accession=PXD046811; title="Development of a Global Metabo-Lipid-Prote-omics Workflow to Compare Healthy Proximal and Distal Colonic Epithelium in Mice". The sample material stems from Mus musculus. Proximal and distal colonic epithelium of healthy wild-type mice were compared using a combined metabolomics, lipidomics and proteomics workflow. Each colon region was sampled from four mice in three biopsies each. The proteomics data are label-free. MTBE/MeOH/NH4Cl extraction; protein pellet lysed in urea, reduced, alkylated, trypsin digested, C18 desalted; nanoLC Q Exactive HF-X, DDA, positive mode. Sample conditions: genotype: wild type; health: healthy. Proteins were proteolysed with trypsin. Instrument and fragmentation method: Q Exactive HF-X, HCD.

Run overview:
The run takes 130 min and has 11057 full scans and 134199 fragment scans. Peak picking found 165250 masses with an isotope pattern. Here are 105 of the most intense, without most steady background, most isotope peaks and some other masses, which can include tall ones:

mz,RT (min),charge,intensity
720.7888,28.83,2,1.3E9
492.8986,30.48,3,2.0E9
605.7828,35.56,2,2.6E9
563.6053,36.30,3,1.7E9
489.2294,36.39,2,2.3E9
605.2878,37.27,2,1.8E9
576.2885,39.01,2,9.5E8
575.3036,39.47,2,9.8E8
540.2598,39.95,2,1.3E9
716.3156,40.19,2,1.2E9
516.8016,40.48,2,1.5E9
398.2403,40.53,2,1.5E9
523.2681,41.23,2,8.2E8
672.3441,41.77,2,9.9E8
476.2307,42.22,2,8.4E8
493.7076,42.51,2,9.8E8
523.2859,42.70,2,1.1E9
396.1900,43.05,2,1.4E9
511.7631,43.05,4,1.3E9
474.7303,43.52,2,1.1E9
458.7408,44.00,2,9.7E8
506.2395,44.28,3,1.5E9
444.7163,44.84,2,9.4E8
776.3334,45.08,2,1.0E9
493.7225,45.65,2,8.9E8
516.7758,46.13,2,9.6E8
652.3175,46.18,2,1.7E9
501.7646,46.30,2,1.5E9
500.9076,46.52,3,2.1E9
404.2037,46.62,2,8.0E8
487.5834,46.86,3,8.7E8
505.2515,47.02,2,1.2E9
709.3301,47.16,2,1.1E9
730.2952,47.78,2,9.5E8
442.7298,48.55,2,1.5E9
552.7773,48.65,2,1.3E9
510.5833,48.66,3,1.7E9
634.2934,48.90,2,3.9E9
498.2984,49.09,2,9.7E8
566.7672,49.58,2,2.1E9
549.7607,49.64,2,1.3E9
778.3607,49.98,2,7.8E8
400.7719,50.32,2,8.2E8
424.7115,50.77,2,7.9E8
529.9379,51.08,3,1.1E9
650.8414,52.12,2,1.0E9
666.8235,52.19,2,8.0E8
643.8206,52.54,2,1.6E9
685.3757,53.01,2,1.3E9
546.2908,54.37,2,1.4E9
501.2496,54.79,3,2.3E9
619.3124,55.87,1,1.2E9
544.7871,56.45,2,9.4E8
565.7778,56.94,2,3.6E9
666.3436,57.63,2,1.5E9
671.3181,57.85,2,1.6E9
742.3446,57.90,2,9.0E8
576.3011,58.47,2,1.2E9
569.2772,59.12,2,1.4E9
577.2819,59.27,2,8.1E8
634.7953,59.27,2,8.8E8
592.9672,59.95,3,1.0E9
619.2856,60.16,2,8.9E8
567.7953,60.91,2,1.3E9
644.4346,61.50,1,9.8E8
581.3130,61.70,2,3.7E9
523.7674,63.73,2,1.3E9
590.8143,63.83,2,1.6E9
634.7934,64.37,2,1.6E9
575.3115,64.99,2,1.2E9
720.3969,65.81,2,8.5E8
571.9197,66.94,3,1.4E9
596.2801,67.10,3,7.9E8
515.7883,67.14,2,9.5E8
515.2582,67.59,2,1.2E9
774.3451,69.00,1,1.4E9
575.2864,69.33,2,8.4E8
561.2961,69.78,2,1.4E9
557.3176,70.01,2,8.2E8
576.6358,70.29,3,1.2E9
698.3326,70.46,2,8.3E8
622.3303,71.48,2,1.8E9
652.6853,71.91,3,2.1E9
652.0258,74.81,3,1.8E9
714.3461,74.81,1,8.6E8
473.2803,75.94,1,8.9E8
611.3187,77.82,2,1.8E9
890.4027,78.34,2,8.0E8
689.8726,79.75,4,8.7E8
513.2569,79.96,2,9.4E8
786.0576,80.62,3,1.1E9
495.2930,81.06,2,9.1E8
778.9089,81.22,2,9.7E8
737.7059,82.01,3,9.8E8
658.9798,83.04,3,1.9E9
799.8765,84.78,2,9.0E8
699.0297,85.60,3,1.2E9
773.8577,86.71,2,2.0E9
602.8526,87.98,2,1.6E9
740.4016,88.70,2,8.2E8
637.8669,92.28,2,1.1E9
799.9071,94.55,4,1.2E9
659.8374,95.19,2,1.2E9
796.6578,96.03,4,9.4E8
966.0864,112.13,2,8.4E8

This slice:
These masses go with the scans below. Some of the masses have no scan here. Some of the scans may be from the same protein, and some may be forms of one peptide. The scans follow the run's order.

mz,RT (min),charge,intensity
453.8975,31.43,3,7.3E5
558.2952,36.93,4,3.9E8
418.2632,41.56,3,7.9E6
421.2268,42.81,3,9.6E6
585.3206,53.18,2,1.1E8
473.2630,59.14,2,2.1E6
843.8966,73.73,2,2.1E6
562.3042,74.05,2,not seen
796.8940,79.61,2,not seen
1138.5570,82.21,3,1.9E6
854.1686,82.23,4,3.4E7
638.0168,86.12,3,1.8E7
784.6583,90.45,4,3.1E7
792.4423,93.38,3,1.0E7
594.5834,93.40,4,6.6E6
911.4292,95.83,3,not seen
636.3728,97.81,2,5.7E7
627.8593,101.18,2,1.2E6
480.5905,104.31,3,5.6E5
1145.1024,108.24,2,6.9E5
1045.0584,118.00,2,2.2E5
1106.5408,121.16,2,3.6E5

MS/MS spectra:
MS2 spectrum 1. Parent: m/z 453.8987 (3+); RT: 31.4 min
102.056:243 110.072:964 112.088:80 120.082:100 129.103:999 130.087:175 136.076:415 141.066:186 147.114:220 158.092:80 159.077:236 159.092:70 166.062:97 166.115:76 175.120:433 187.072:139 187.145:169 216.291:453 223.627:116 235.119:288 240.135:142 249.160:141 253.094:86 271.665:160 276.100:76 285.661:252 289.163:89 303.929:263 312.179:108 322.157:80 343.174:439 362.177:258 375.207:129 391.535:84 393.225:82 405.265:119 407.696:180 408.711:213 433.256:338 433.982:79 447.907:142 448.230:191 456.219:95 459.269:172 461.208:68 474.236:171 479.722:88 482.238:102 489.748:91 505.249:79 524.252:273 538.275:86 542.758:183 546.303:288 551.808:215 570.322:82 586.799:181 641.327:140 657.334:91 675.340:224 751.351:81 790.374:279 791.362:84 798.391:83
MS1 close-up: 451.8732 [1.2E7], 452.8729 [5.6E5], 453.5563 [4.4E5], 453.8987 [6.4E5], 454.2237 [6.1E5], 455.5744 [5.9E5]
Peak annotations: {"175.120": "y1 +R", "289.163": "y2 +N", "459.269": "y4 +GL", "546.303": "y5 +S", "675.340": "y6 +E", "790.374": "y7 +D", "433.256": "b3 +RYL", "570.322": "b4 +H", "285.661": "b4++", "343.174": "b5++ +D", "407.696": "b6++ +E", "479.722": "b8++ +SG", "158.092": "y1-NH3", "657.334": "y6-H2O", "405.265": "a3", "102.056": "imm E", "110.072": "imm H", "112.088": "imm R-NH3", "136.076": "imm Y"}
Candidate sequences:
- RYLHDESGLNR 0.99

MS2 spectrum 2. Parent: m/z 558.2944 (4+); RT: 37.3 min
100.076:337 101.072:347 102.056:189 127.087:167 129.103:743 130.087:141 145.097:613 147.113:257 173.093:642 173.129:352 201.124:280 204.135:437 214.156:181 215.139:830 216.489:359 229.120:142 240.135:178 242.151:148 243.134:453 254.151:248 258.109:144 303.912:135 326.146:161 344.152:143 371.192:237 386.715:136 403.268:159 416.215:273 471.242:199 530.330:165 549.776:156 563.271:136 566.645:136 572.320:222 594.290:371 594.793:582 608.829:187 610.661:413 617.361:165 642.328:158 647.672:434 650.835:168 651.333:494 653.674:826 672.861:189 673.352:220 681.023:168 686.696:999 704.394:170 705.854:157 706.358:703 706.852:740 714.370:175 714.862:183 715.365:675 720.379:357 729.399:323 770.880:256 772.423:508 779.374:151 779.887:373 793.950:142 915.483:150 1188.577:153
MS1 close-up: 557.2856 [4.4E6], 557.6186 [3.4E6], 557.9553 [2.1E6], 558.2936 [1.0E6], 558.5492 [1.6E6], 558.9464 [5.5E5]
Peak annotations: no assignments
Candidate sequences: no confident match

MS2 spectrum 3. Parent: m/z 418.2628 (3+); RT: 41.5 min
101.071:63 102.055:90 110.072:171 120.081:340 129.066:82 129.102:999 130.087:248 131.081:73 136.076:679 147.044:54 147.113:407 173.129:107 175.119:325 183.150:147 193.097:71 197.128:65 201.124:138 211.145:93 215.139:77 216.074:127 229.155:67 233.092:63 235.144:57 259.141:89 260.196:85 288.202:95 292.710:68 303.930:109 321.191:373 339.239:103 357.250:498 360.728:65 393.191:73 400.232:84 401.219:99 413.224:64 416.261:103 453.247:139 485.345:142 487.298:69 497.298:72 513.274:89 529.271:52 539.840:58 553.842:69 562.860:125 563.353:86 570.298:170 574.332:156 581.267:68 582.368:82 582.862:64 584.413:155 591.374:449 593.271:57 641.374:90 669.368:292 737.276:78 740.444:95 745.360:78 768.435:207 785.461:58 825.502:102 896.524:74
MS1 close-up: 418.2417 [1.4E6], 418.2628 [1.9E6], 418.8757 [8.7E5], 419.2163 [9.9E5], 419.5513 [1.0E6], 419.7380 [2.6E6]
Peak annotations: {"147.113": "y1 +K", "260.196": "y2 +L", "357.250": "y3 +P", "485.345": "y4 +K", "584.413": "y5 +V", "292.710": "y5++", "562.860": "y10++", "591.374": "y11++ +G", "129.066": "b2 +AG", "513.274": "b5 +IRD", "570.298": "b6 +G", "669.368": "b7 +V", "768.435": "b8 +V", "896.524": "b9 +K", "497.298": "b10++ +P", "553.842": "b11++ +L", "129.102": "y1-H2O", "130.087": "y1-NH3", "339.239": "y3-H2O", "582.368": "y11-H2O++", "582.862": "y11-NH3++", "101.071": "a2", "641.374": "a7", "740.444": "a8"}
Candidate sequences:
- AGIRDGVVKPLK 0.99

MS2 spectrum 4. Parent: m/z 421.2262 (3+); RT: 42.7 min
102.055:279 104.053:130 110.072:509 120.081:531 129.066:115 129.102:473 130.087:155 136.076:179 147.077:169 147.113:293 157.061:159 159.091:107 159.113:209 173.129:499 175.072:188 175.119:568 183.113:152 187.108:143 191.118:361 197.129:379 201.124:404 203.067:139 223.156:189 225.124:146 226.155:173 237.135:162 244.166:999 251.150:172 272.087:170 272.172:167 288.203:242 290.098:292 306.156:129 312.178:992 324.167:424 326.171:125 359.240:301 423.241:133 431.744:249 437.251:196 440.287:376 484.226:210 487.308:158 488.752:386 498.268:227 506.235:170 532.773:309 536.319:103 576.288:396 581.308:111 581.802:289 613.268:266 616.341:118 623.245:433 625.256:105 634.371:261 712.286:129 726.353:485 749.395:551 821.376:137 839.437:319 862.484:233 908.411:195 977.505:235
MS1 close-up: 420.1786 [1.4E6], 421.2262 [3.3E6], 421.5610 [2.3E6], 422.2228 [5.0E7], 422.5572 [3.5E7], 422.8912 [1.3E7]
Peak annotations: {"175.119": "y1 +R", "312.178": "y2 +H", "484.226": "y4 +GD", "613.268": "y5 +E", "726.353": "y6 +I", "839.437": "y7 +I", "488.752": "y8++ +H", "326.171": "y8+++", "581.802": "y10++ +SV", "187.108": "b2 +VS", "536.319": "b5 +VHI", "159.113": "a2", "306.156": "internal SVH-H2O", "324.167": "internal SVH", "437.251": "internal SVHI", "102.055": "imm E", "110.072": "imm H"}
Candidate sequences:
- VSVHIIEGDHR 0.99
Likely interfering peptide: ISSDLDGHPVPK [z=3] - y1 147.113, b2 201.124, y2 244.166, y4 440.287, y6 634.371, y7 749.395, y8 862.484, y9 977.505

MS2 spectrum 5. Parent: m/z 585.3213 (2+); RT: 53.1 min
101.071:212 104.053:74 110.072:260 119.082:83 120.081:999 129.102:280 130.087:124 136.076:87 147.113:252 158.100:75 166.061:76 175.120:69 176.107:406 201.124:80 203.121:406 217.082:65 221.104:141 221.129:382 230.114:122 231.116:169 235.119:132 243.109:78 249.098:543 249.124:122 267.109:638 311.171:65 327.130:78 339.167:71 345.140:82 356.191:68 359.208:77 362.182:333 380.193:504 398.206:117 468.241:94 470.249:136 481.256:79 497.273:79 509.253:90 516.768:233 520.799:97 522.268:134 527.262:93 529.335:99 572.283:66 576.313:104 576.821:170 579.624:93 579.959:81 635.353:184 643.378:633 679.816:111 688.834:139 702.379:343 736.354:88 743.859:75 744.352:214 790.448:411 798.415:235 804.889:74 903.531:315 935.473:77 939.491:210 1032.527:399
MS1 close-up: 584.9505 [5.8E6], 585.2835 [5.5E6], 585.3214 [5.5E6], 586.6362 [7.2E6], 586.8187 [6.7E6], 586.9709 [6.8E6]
Peak annotations: {"147.113": "y1 +K", "643.378": "y6", "790.448": "y7 +F", "903.531": "y8 +L", "520.799": "y9++ +H", "267.109": "b2 +EH", "380.193": "b3 +L", "527.262": "b4 +F", "129.102": "y1-H2O", "130.087": "y1-NH3", "249.098": "b2-H2O", "362.182": "b3-H2O", "509.253": "b4-H2O", "576.313": "prec-H2O++", "398.206": "internal PTAQ", "497.273": "internal PTAQV", "101.071": "imm Q", "110.072": "imm H", "120.081": "imm F"}
Candidate sequences:
- EHLFPTAQVK 0.99
Likely interfering peptide: FTQDTQPHYIYSPR [z=3] - y1 175.120, b2 249.124, y4 522.268, y5 635.353, y6 798.415, y7 935.473, y8 1032.527

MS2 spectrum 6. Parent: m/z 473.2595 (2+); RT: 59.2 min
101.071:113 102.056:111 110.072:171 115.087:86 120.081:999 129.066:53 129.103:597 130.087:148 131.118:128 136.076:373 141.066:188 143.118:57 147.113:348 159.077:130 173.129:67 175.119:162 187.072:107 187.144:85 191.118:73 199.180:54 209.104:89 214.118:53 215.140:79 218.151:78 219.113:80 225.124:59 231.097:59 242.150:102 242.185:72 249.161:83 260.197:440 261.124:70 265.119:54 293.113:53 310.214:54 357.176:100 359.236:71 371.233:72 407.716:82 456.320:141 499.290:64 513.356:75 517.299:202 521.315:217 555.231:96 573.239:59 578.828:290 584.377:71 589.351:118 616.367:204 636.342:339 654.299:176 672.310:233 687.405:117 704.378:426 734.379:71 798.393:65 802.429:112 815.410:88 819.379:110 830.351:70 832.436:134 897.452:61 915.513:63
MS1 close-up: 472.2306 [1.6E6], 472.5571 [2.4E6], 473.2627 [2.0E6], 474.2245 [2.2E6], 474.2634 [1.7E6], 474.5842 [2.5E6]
Peak annotations: {"175.119": "y1 +R", "589.351": "y5", "704.378": "y6 +D", "832.436": "y7 +Q", "242.150": "b2 +IQ", "357.176": "b3 +D", "815.410": "y7-NH3", "407.716": "y7-H2O++", "225.124": "b2-NH3", "101.071": "imm Q"}
Candidate sequences:
- IQDMVAIR 0.80
- something else 0.20

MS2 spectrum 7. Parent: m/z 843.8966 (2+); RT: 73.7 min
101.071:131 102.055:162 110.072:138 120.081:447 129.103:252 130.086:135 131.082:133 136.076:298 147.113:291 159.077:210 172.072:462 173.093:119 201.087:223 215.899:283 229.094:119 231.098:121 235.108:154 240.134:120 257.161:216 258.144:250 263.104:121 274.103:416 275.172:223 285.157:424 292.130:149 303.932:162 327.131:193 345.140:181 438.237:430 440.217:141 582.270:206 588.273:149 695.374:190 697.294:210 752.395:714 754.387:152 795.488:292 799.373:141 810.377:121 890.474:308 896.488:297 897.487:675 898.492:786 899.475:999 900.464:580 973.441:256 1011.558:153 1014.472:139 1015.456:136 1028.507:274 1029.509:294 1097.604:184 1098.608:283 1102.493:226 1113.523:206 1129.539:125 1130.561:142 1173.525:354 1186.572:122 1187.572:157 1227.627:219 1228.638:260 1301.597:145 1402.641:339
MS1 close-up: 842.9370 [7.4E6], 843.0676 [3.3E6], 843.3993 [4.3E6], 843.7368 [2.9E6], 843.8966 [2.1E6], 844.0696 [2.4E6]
Peak annotations: {"147.113": "y1 +K", "275.172": "y2 +Q", "582.270": "y4 +C[+57.0215]F", "697.294": "y5 +D", "810.377": "y6 +I", "973.441": "y7 +Y", "1102.493": "y8 +E", "1173.525": "y9 +A", "1301.597": "y10 +Q", "1402.641": "y11 +T", "172.072": "b2 +NG", "285.157": "b3 +I", "129.103": "y1-H2O", "130.086": "y1-NH3", "258.144": "y2-NH3", "257.161": "a3", "101.071": "imm Q", "102.055": "imm E", "120.081": "imm F", "136.076": "imm Y"}
Candidate sequences:
- NGITQAEYIDC[+57.0215]FQK 0.99

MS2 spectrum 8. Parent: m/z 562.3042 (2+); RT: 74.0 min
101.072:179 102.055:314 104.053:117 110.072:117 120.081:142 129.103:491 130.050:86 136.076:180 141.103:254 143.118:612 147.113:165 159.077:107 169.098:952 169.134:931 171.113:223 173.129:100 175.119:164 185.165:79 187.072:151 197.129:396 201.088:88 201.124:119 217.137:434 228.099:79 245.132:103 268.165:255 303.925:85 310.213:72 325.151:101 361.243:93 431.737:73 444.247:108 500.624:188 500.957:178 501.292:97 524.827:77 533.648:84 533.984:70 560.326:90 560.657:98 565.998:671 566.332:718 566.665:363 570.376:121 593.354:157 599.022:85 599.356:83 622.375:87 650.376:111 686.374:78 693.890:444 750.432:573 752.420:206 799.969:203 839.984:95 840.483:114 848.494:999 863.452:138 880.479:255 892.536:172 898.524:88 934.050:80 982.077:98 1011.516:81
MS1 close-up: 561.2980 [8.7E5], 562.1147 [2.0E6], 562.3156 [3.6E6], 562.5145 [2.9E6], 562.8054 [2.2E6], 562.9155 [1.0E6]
Peak annotations: no assignments
Candidate sequences: unassigned

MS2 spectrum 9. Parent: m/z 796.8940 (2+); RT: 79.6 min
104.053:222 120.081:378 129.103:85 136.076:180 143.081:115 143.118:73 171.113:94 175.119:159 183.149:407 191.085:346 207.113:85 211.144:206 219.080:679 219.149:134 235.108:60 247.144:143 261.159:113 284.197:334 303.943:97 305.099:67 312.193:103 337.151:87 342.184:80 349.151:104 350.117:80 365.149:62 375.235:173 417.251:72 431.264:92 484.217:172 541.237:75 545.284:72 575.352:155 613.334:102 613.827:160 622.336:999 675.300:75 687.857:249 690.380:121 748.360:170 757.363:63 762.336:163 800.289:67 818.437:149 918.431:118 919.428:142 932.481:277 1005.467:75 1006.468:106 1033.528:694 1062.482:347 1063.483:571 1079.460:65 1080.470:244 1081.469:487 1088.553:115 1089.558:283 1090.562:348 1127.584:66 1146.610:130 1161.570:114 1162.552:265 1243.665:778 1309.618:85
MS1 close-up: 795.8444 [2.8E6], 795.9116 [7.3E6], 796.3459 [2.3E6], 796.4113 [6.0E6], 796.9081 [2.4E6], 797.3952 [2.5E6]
Peak annotations: {"175.119": "y1 +R", "375.235": "y3 +SL", "575.352": "y5 +SI", "690.380": "y6 +D", "818.437": "y7 +Q", "932.481": "y8 +N", "1033.528": "y9 +T", "1146.610": "y10 +I", "1243.665": "y11 +P", "622.336": "y11++", "687.857": "y12++ +M", "219.080": "b2 +SM", "350.117": "b3 +M", "613.334": "y11-H2O++", "613.827": "y11-NH3++", "191.085": "a2", "183.149": "internal PI-CO", "211.144": "internal PI", "312.193": "internal PIT", "342.184": "internal MPI", "104.053": "imm M"}
Candidate sequences:
- SMMPITNQDSISLR 0.99

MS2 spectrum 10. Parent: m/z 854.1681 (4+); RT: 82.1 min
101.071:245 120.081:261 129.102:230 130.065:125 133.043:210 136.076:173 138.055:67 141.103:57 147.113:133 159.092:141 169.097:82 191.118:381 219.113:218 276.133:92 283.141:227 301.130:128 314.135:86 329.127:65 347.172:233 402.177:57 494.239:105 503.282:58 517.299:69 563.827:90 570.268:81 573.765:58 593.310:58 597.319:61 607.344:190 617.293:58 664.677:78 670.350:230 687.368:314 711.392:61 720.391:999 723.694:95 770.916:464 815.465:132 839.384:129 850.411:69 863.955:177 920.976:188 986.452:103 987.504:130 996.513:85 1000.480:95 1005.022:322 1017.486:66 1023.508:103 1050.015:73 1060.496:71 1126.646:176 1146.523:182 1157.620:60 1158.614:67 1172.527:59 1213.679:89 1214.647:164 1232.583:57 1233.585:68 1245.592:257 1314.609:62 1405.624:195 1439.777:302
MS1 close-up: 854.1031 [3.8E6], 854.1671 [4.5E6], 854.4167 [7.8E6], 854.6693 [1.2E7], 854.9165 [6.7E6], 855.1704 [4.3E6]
Peak annotations: {"147.113": "y1 +K", "503.282": "y5", "687.368": "y7 +PS", "815.465": "y8 +K", "1126.646": "y11 +PTI", "563.827": "y11++", "1213.679": "y12 +S", "607.344": "y12++", "1439.777": "y14 +PE", "720.391": "y14++", "770.916": "y15++ +T", "863.955": "y16++ +W", "920.976": "y17++ +N", "1005.022": "y19++ +PA", "670.350": "y19+++", "723.694": "y20+++ +C[+57.0215]", "219.113": "b2 +AF", "347.172": "b3 +Q", "494.239": "b4 +F", "593.310": "b5 +V", "1017.486": "b9", "1146.523": "b10 +E", "573.765": "b10++", "1245.592": "b11 +V", "1405.624": "b12 +C[+57.0215]", "129.102": "y1-H2O", "711.392": "y14-H2O++", "996.513": "y19-NH3++", "191.118": "a2", "141.103": "internal PA-CO", "169.097": "internal PA", "276.133": "internal FQ", "283.141": "internal PAN", "301.130": "internal NW", "314.135": "internal PES", "329.127": "internal C[+57.0215]PA", "402.177": "internal NWT", "570.268": "internal PANWT", "101.071": "imm Q", "120.081": "imm F", "133.043": "imm C(cam)", "159.092": "imm W"}
Candidate sequences:
- AFQFVETHGEVC[+57.0215]PANWTPESPTIKPSPTASK 0.99

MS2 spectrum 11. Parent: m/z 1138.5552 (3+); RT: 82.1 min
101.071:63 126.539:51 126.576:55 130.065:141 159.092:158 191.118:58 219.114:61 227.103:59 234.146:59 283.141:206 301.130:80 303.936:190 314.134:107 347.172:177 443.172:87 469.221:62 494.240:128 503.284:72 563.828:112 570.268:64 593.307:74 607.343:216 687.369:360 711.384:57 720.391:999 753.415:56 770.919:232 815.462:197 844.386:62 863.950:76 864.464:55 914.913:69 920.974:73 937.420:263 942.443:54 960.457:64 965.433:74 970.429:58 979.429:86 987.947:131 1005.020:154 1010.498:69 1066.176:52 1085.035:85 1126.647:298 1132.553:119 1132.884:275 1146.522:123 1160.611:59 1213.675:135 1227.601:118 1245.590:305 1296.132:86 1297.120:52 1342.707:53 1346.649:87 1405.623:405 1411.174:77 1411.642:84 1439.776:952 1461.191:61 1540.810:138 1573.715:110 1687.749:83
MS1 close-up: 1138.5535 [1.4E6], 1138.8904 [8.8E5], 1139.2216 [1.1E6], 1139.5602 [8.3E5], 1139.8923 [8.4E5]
The same neutral mass as scan 10, in a different charge state and at about the same time. Recurring here: that scan's y12, y12++, y14, y14++, y15++, y16++, y17++ and y19++.
Peak annotations: {"234.146": "y2 +SK", "503.284": "y5 +PTA", "687.369": "y7 +PS", "815.462": "y8 +K", "1126.647": "y11 +PTI", "563.828": "y11++", "1213.675": "y12 +S", "607.343": "y12++", "1342.707": "y13 +E", "1439.776": "y14 +P", "720.391": "y14++", "1540.810": "y15 +T", "770.919": "y15++", "863.950": "y16++ +W", "920.974": "y17++ +N", "1005.020": "y19++ +PA", "1085.035": "y20++ +C[+57.0215]", "1227.601": "y23++ +GEV", "1296.132": "y24++ +H", "1346.649": "y25++ +T", "1411.174": "y26++ +E", "219.114": "b2 +AF", "347.172": "b3 +Q", "494.240": "b4 +F", "593.307": "b5 +V", "960.457": "b8 +ETH", "1146.522": "b10 +GE", "1245.590": "b11 +V", "1405.623": "b12 +C[+57.0215]", "1573.715": "b14 +PA", "1687.749": "b15 +N", "844.386": "b15++", "937.420": "b16++ +W", "987.947": "b17++ +T", "711.384": "y14-H2O++", "942.443": "b8-H2O", "979.429": "b17-NH3++", "191.118": "a2", "1132.553": "prec-H2O+++", "1132.884": "prec-NH3+++", "227.103": "internal PE", "283.141": "internal PAN", "301.130": "internal NW", "314.134": "internal PES", "443.172": "internal C[+57.0215]PAN", "469.221": "internal PANW", "570.268": "internal PANWT", "101.071": "imm Q", "159.092": "imm W"}
Candidate sequences:
- AFQFVETHGEVC[+57.0215]PANWTPESPTIKPSPTASK 0.99

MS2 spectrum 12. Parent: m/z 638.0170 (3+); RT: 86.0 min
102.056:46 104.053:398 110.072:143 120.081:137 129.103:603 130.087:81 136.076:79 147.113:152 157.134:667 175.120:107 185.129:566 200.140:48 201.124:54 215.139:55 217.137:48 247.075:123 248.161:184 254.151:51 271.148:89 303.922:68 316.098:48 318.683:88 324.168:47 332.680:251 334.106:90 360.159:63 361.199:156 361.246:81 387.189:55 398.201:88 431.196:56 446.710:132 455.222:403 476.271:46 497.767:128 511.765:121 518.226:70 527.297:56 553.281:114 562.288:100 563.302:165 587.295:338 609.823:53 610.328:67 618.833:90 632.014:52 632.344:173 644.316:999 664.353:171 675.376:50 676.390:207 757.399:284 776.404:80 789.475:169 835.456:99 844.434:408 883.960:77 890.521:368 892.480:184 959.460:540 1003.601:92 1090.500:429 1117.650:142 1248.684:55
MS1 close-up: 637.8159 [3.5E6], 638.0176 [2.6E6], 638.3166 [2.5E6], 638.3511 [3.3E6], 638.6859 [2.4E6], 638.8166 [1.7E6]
Peak annotations: {"147.113": "y1 +K", "248.161": "y2 +T", "361.246": "y3 +I", "476.271": "y4 +D", "563.302": "y5 +S", "676.390": "y6 +L", "789.475": "y7 +L", "890.521": "y8 +T", "1003.601": "y9 +I", "1117.650": "y10 +N", "1248.684": "y11 +M", "835.456": "y16++", "892.480": "y17++ +N", "527.297": "b6", "664.353": "b7 +H", "332.680": "b7++", "398.201": "b8++ +M", "455.222": "b9++ +N", "511.765": "b10++ +I", "562.288": "b11++ +T", "618.833": "b12++ +L", "675.376": "b13++ +L", "776.404": "b15++ +SD", "129.103": "y1-H2O", "130.087": "y1-NH3", "883.960": "y17-NH3++", "324.168": "b7-NH3++", "446.710": "b9-NH3++", "553.281": "b11-H2O++", "609.823": "b12-H2O++", "632.014": "prec-H2O+++", "632.344": "prec-NH3+++", "201.124": "internal LS", "215.139": "internal IT", "104.053": "imm M", "110.072": "imm H", "610.328": "b12-H2O++ M+1"}
Candidate sequences:
- KNGGLGHMNITLLSDITK 0.99
Likely interfering peptide: ALMDSLGPEWR [z=2] - y1 175.120, b2 185.129, y2 361.199, b4 431.196, b5 518.226, y4 587.295, y5 644.316, y6 757.399, y7 844.434, y8 959.460, y9 1090.500

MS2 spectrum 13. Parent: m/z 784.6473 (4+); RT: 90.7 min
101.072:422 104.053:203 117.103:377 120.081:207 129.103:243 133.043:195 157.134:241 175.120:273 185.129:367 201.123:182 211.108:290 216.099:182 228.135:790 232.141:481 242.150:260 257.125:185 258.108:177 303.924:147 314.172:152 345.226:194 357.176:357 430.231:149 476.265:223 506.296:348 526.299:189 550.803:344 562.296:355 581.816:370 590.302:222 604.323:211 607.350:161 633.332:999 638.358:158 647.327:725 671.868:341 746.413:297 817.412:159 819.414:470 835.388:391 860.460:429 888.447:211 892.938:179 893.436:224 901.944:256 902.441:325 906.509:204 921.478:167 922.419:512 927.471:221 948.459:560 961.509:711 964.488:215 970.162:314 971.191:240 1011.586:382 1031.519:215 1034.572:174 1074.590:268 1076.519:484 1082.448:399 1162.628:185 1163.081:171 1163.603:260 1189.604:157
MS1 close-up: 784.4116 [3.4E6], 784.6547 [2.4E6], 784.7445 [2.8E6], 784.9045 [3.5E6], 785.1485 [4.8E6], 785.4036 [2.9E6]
Peak annotations: {"175.120": "y1 +R", "590.302": "y4 +TQW", "647.327": "y5 +G", "835.388": "y7 +GM", "922.419": "y8 +S", "1082.448": "y9 +C[+57.0215]", "1163.081": "y19++", "970.162": "y24+++", "228.135": "b2 +VQ", "357.176": "b3 +E", "211.108": "b2-NH3", "817.412": "internal PLWFIC[+57.0215]", "101.072": "imm Q", "104.053": "imm M", "120.081": "imm F", "133.043": "imm C(cam)"}
Candidate sequences:
- VQEVQQVSTNKRPLWFIC[+57.0215]SGMGTQWR 0.90
Likely interfering peptide: LDKFAAEHTIFASNTSSLQITNIANATTR [z=4] - y5 562.296, y6 633.332, y7 746.413, y8 860.460, y9 961.509, y10 1074.590

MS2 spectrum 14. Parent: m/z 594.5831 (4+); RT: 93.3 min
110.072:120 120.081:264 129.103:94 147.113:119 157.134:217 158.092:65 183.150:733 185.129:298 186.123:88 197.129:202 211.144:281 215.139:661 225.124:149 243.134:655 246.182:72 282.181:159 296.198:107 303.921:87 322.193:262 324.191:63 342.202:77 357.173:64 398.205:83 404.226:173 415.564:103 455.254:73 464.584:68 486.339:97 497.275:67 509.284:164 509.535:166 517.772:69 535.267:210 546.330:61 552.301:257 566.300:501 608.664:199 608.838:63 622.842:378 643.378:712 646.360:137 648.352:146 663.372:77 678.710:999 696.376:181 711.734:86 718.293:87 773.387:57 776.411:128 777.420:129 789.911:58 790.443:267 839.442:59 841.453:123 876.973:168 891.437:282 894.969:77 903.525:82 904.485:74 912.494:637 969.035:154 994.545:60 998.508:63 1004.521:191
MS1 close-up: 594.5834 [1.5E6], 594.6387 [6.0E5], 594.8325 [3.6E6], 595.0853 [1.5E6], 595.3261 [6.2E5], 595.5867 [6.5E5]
Relative to scan 5, the neutral mass is about 1205.68 Da heavier. The peaks in common include that scan's y1, y6, y7 and y8.
Peak annotations: {"147.113": "y1 +K", "246.182": "y2 +V", "546.330": "y5 +TAQ", "643.378": "y6 +P", "322.193": "y6++", "790.443": "y7 +F", "903.525": "y8 +L", "663.372": "y11++ +REH", "777.420": "y13++ +LD", "841.453": "y14++ +Q", "876.973": "y15++ +A", "912.494": "y16++ +A", "608.664": "y16+++", "969.035": "y17++ +I", "646.360": "y17+++", "678.710": "y18+++ +P", "509.284": "y18++++", "711.734": "y19+++ +V", "243.134": "b2 +EL", "342.202": "b3 +V", "129.103": "y1-H2O", "225.124": "b2-H2O", "324.191": "b3-H2O", "215.139": "a2", "183.150": "internal PI-CO", "197.129": "internal VP", "211.144": "internal PI", "282.181": "internal PIA", "398.205": "internal PTAQ", "497.275": "internal PTAQV", "110.072": "imm H", "120.081": "imm F", "509.535": "y18++++ M+1"}
Candidate sequences:
- ELVPIAAQLDREHLFPTAQVK 0.99
Likely interfering peptide: ALLDQLMGTAR [z=2] - b2 185.129, y4 404.226, y5 535.267, y6 648.352, y7 776.411, y8 891.437, y9 1004.521

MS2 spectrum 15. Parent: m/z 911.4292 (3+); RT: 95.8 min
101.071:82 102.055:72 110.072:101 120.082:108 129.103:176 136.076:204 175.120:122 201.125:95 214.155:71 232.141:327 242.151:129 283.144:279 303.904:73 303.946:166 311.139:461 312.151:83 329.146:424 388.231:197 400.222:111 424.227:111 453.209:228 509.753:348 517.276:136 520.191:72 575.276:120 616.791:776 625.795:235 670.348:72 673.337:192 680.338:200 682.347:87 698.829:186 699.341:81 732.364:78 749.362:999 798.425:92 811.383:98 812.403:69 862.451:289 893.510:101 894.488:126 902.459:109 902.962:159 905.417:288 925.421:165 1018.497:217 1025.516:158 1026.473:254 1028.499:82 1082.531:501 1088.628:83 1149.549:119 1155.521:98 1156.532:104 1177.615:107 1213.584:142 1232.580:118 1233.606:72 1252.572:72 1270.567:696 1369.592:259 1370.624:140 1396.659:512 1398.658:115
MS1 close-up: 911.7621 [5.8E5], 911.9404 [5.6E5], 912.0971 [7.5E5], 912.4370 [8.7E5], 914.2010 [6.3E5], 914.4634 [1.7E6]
Peak annotations: {"175.120": "y1 +R", "232.141": "y2 +G", "388.231": "y4 +GV", "517.276": "y5 +E", "680.338": "y6 +Y", "811.383": "y7 +M", "925.421": "y8 +N", "1026.473": "y9 +T", "1155.521": "y10 +E", "1369.592": "y12 +VD", "905.417": "b8", "453.209": "b8++", "1018.497": "b9 +I", "509.753": "b9++", "1149.549": "b10 +M", "575.276": "b10++", "625.795": "b11++ +T", "682.347": "b12++ +L", "1232.580": "b11-H2O", "616.791": "b11-H2O++", "673.337": "b12-H2O++", "1270.567": "b23-H2O++", "102.055": "imm E", "110.072": "imm H", "136.076": "imm Y", "1156.532": "y10 M+1"}
Candidate sequences:
- HAHLTDTEIMTLVDETNMYEGVGR 0.99

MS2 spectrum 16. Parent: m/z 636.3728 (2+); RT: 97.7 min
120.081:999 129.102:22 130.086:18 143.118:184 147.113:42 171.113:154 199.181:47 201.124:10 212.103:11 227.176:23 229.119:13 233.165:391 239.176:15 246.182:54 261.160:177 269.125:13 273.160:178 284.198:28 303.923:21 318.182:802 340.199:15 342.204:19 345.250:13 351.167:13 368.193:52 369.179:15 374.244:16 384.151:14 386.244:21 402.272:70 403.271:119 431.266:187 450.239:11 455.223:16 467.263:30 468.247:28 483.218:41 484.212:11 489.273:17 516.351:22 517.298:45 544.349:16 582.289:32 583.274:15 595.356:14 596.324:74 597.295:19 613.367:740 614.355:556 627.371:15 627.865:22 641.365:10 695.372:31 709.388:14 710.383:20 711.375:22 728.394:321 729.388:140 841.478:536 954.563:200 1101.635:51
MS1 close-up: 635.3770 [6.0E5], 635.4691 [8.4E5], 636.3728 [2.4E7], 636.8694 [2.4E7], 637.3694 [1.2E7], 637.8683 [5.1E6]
Peak annotations: {"147.113": "y1 +K", "246.182": "y2 +V", "345.250": "y3 +V", "402.272": "y4 +G", "613.367": "y6 +PN", "728.394": "y7 +D", "841.478": "y8 +I", "954.563": "y9 +I", "1101.635": "y10 +F", "171.113": "b2 +GL", "318.182": "b3 +F", "431.266": "b4 +I", "544.349": "b5 +I", "129.102": "y1-H2O", "130.086": "y1-NH3", "710.383": "y7-H2O", "711.375": "y7-NH3", "641.365": "b6-H2O", "143.118": "a2", "403.271": "a4", "516.351": "a5", "627.371": "prec-H2O++", "627.865": "prec-NH3++", "199.181": "internal II-CO", "201.124": "internal ID-CO", "212.103": "internal PN", "227.176": "internal II", "229.119": "internal ID", "233.165": "internal LF-CO", "261.160": "internal LF", "269.125": "internal PNG", "342.204": "internal IID", "368.193": "internal PNGV", "374.244": "internal LFI", "384.151": "internal DPNG", "467.263": "internal PNGVV", "489.273": "internal FIID", "120.081": "imm F"}
Candidate sequences:
- GLFIIDPNGVVK 0.99

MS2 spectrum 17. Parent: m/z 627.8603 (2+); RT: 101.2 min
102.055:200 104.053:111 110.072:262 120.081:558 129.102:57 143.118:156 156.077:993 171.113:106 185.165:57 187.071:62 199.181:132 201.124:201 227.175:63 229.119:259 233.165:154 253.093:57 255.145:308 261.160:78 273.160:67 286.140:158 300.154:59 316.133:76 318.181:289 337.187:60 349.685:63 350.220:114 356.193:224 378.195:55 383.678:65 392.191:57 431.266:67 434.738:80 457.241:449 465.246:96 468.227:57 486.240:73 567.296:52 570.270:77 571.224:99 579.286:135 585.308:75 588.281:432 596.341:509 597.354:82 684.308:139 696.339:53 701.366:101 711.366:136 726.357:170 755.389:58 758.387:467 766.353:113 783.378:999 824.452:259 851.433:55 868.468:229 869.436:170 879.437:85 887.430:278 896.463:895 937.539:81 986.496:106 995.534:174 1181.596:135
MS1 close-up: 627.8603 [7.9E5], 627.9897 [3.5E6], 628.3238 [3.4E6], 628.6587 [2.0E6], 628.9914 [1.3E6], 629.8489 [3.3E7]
Peak annotations: {"596.341": "y6", "711.366": "y7 +D", "824.452": "y8 +I", "937.539": "y9 +I", "171.113": "b2 +GL", "318.181": "b3 +F", "431.266": "b4 +I", "129.102": "y1-H2O", "143.118": "a2", "120.081": "imm F"}
Candidate sequences:
- GLFIIDPN[-17.0265]GVVK 0.35
- something else 0.65

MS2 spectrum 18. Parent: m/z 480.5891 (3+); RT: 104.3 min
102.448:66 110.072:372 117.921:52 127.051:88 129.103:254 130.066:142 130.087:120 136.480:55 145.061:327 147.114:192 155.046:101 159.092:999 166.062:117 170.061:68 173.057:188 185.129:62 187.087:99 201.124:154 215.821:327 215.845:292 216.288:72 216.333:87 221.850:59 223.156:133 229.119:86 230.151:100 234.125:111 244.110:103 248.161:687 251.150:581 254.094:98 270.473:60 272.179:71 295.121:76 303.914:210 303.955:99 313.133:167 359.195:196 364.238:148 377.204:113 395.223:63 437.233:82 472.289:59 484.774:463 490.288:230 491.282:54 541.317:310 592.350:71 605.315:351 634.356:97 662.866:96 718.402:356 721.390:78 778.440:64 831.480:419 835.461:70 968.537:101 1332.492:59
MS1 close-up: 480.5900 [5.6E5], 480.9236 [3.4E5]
Peak annotations: {"147.114": "y1 +K", "248.161": "y2 +T", "377.204": "y3 +E", "490.288": "y4 +I", "605.315": "y5 +D", "718.402": "y6 +L", "831.480": "y7 +L", "968.537": "y8 +H", "484.774": "y8++", "541.317": "y9++ +L", "634.356": "y10++ +W", "662.866": "y11++ +G", "173.057": "b2 +DG", "129.103": "y1-H2O", "130.087": "y1-NH3", "230.151": "y2-H2O", "359.195": "y3-H2O", "155.046": "b2-H2O", "145.061": "a2", "201.124": "internal LD-CO", "223.156": "internal LH-CO", "229.119": "internal LD", "244.110": "internal GW", "251.150": "internal LH", "364.238": "internal LHL", "437.233": "internal WLH", "110.072": "imm H", "159.092": "imm W"}
Candidate sequences:
- DGWLHLLDIETK 0.99

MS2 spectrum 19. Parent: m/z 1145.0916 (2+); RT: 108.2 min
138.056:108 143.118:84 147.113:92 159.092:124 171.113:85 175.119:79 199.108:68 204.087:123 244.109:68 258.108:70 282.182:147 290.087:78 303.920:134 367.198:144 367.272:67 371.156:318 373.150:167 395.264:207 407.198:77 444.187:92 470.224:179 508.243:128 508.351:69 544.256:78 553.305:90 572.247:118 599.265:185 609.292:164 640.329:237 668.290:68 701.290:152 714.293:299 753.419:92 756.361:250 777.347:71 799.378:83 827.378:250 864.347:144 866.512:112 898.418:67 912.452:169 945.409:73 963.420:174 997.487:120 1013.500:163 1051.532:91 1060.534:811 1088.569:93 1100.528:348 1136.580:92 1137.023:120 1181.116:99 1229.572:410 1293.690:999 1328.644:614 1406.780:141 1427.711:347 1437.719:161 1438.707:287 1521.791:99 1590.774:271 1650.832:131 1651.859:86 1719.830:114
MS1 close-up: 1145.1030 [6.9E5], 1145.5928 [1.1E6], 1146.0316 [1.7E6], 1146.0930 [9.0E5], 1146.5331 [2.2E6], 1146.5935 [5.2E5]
Peak annotations: {"175.119": "y1 +R", "1437.719": "y12", "1088.569": "y19++", "282.182": "b3 +IPA", "395.264": "b4 +L", "508.351": "b5 +L", "367.272": "a4", "1136.580": "prec-NH3++"}
Candidate sequences:
- IPALLN[+0.9840]TQPMLQLEYTATDR 0.35
- something else 0.65

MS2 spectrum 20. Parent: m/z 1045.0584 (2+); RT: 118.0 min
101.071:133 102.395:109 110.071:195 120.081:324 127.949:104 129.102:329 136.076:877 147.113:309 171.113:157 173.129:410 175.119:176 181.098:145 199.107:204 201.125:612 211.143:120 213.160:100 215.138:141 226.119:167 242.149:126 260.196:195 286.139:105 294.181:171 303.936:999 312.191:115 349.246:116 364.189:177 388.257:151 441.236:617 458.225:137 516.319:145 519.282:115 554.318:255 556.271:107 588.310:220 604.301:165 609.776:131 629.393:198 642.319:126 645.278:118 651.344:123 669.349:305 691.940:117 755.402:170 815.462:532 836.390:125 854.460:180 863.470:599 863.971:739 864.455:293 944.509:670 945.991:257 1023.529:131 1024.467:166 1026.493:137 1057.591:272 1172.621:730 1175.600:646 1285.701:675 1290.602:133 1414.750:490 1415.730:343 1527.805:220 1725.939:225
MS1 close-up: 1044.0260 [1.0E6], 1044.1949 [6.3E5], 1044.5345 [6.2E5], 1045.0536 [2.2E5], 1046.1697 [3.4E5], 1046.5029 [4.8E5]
Peak annotations: {"147.113": "y1 +K", "260.196": "y2 +L", "388.257": "y3 +Q", "516.319": "y4 +Q", "629.393": "y5 +L", "815.462": "y7 +GE", "944.509": "y8 +E", "1057.591": "y9 +I", "1172.621": "y10 +D", "1285.701": "y11 +I", "1414.750": "y12 +E", "1725.939": "y15 +PTL", "863.470": "y15++", "201.125": "b2 +SI", "364.189": "b3 +Y", "129.102": "y1-H2O", "755.402": "y13-H2O++", "854.460": "y15-H2O++", "173.129": "a2", "171.113": "internal PT-CO", "181.098": "internal PT-H2O", "199.107": "internal PT", "215.138": "internal TL", "242.149": "internal LQ", "294.181": "internal PTL-H2O", "312.191": "internal PTL", "441.236": "internal PTLE", "554.318": "internal PTLEI", "669.349": "internal PTLEID", "101.071": "imm Q", "136.076": "imm Y", "863.971": "y15++ M+1"}
Candidate sequences:
- SIYPTLEIDIEGELQQLK 0.99

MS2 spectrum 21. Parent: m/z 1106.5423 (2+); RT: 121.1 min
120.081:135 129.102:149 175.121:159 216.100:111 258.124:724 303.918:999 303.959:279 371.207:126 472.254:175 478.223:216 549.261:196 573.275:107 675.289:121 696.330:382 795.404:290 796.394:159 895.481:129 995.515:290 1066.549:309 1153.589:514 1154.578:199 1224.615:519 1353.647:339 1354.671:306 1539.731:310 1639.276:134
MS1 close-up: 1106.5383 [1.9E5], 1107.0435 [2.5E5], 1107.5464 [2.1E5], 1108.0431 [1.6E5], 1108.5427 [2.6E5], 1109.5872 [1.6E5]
Peak annotations: {"175.121": "y1 +R", "478.223": "y4 +STD", "549.261": "y5 +A", "696.330": "y6 +F", "795.404": "y7 +V", "995.515": "y9 +TV", "1066.549": "y10 +A", "1153.589": "y11 +S", "1224.615": "y12 +A", "1353.647": "y13 +E", "1539.731": "y14 +W", "258.124": "b2 +AW", "371.207": "b3 +I", "472.254": "b4 +T", "120.081": "imm F"}
Candidate sequences:
- AWITNSWEASATVVFASTDR 0.99

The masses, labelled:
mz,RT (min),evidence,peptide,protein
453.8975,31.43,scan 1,RYLHDESGLNR,Septin2
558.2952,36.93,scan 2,unknown,-
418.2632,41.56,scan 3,AGIRDGVVKPLK,Fasn
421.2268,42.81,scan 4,VSVHIIEGDHR,Fasn
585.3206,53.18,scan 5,EHLFPTAQVK,Acads
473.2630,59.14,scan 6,IQDMVAIR (uncertain),"Ubr4, if the peptide is right"
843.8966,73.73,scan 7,NGITQAEYIDC[+57.0215]FQK,Eps8l3
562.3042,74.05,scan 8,unknown,-
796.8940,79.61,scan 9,SMMPITNQDSISLR,Eps8l3
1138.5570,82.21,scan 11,AFQFVETHGEVC[+57.0215]PANWTPESPTIKPSPTASK,Prdx3
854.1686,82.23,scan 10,AFQFVETHGEVC[+57.0215]PANWTPESPTIKPSPTASK,Prdx3
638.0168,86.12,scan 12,KNGGLGHMNITLLSDITK,Prdx3
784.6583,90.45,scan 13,VQEVQQVSTNKRPLWFIC[+57.0215]SGMGTQWR,Fasn
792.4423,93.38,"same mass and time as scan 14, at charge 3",ELVPIAAQLDREHLFPTAQVK,Acads
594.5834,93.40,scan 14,ELVPIAAQLDREHLFPTAQVK,Acads
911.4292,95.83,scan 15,HAHLTDTEIMTLVDETNMYEGVGR,Pfdn1
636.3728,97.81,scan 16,GLFIIDPNGVVK,Prdx3
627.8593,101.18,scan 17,GLFIIDPN[-17.0265]GVVK (only a guess),"Prdx3, if the peptide is right"
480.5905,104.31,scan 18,DGWLHLLDIETK,Eps8l3
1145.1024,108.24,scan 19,IPALLN[+0.9840]TQPMLQLEYTATDR (only a guess),"Fasn, if the peptide is right"
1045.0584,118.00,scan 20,SIYPTLEIDIEGELQQLK,Adss2
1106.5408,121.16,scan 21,AWITNSWEASATVVFASTDR,Acads

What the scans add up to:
- Scans 3, 4 and 13: 3 peptides of Fatty acid synthase (Fasn, P19096). These scans cover residues 479-504, 1809-1820 and 2465-2475 of its 2504 residues. Scan 19 may belong here too.
- Scans 5, 14 and 21: 3 peptides of Short-chain specific acyl-CoA dehydrogenase, mitochondrial (Acads, Q07417). These scans cover residues 52-72 and 184-203 of its 412 residues.
- Scans 7, 9 and 18: 3 peptides of Epidermal growth factor receptor kinase substrate 8-like protein 3 (Eps8l3, Q91WL0). These scans cover residues 74-85, 286-299 and 408-421 of its 600 residues.
- Scans 10, 11, 12 and 16: 3 peptides of Thioredoxin-dependent peroxide reductase, mitochondrial (Prdx3, P20108). These scans cover residues 150-167, 186-197 and 219-249 of its 257 residues. Scan 17 may belong here too.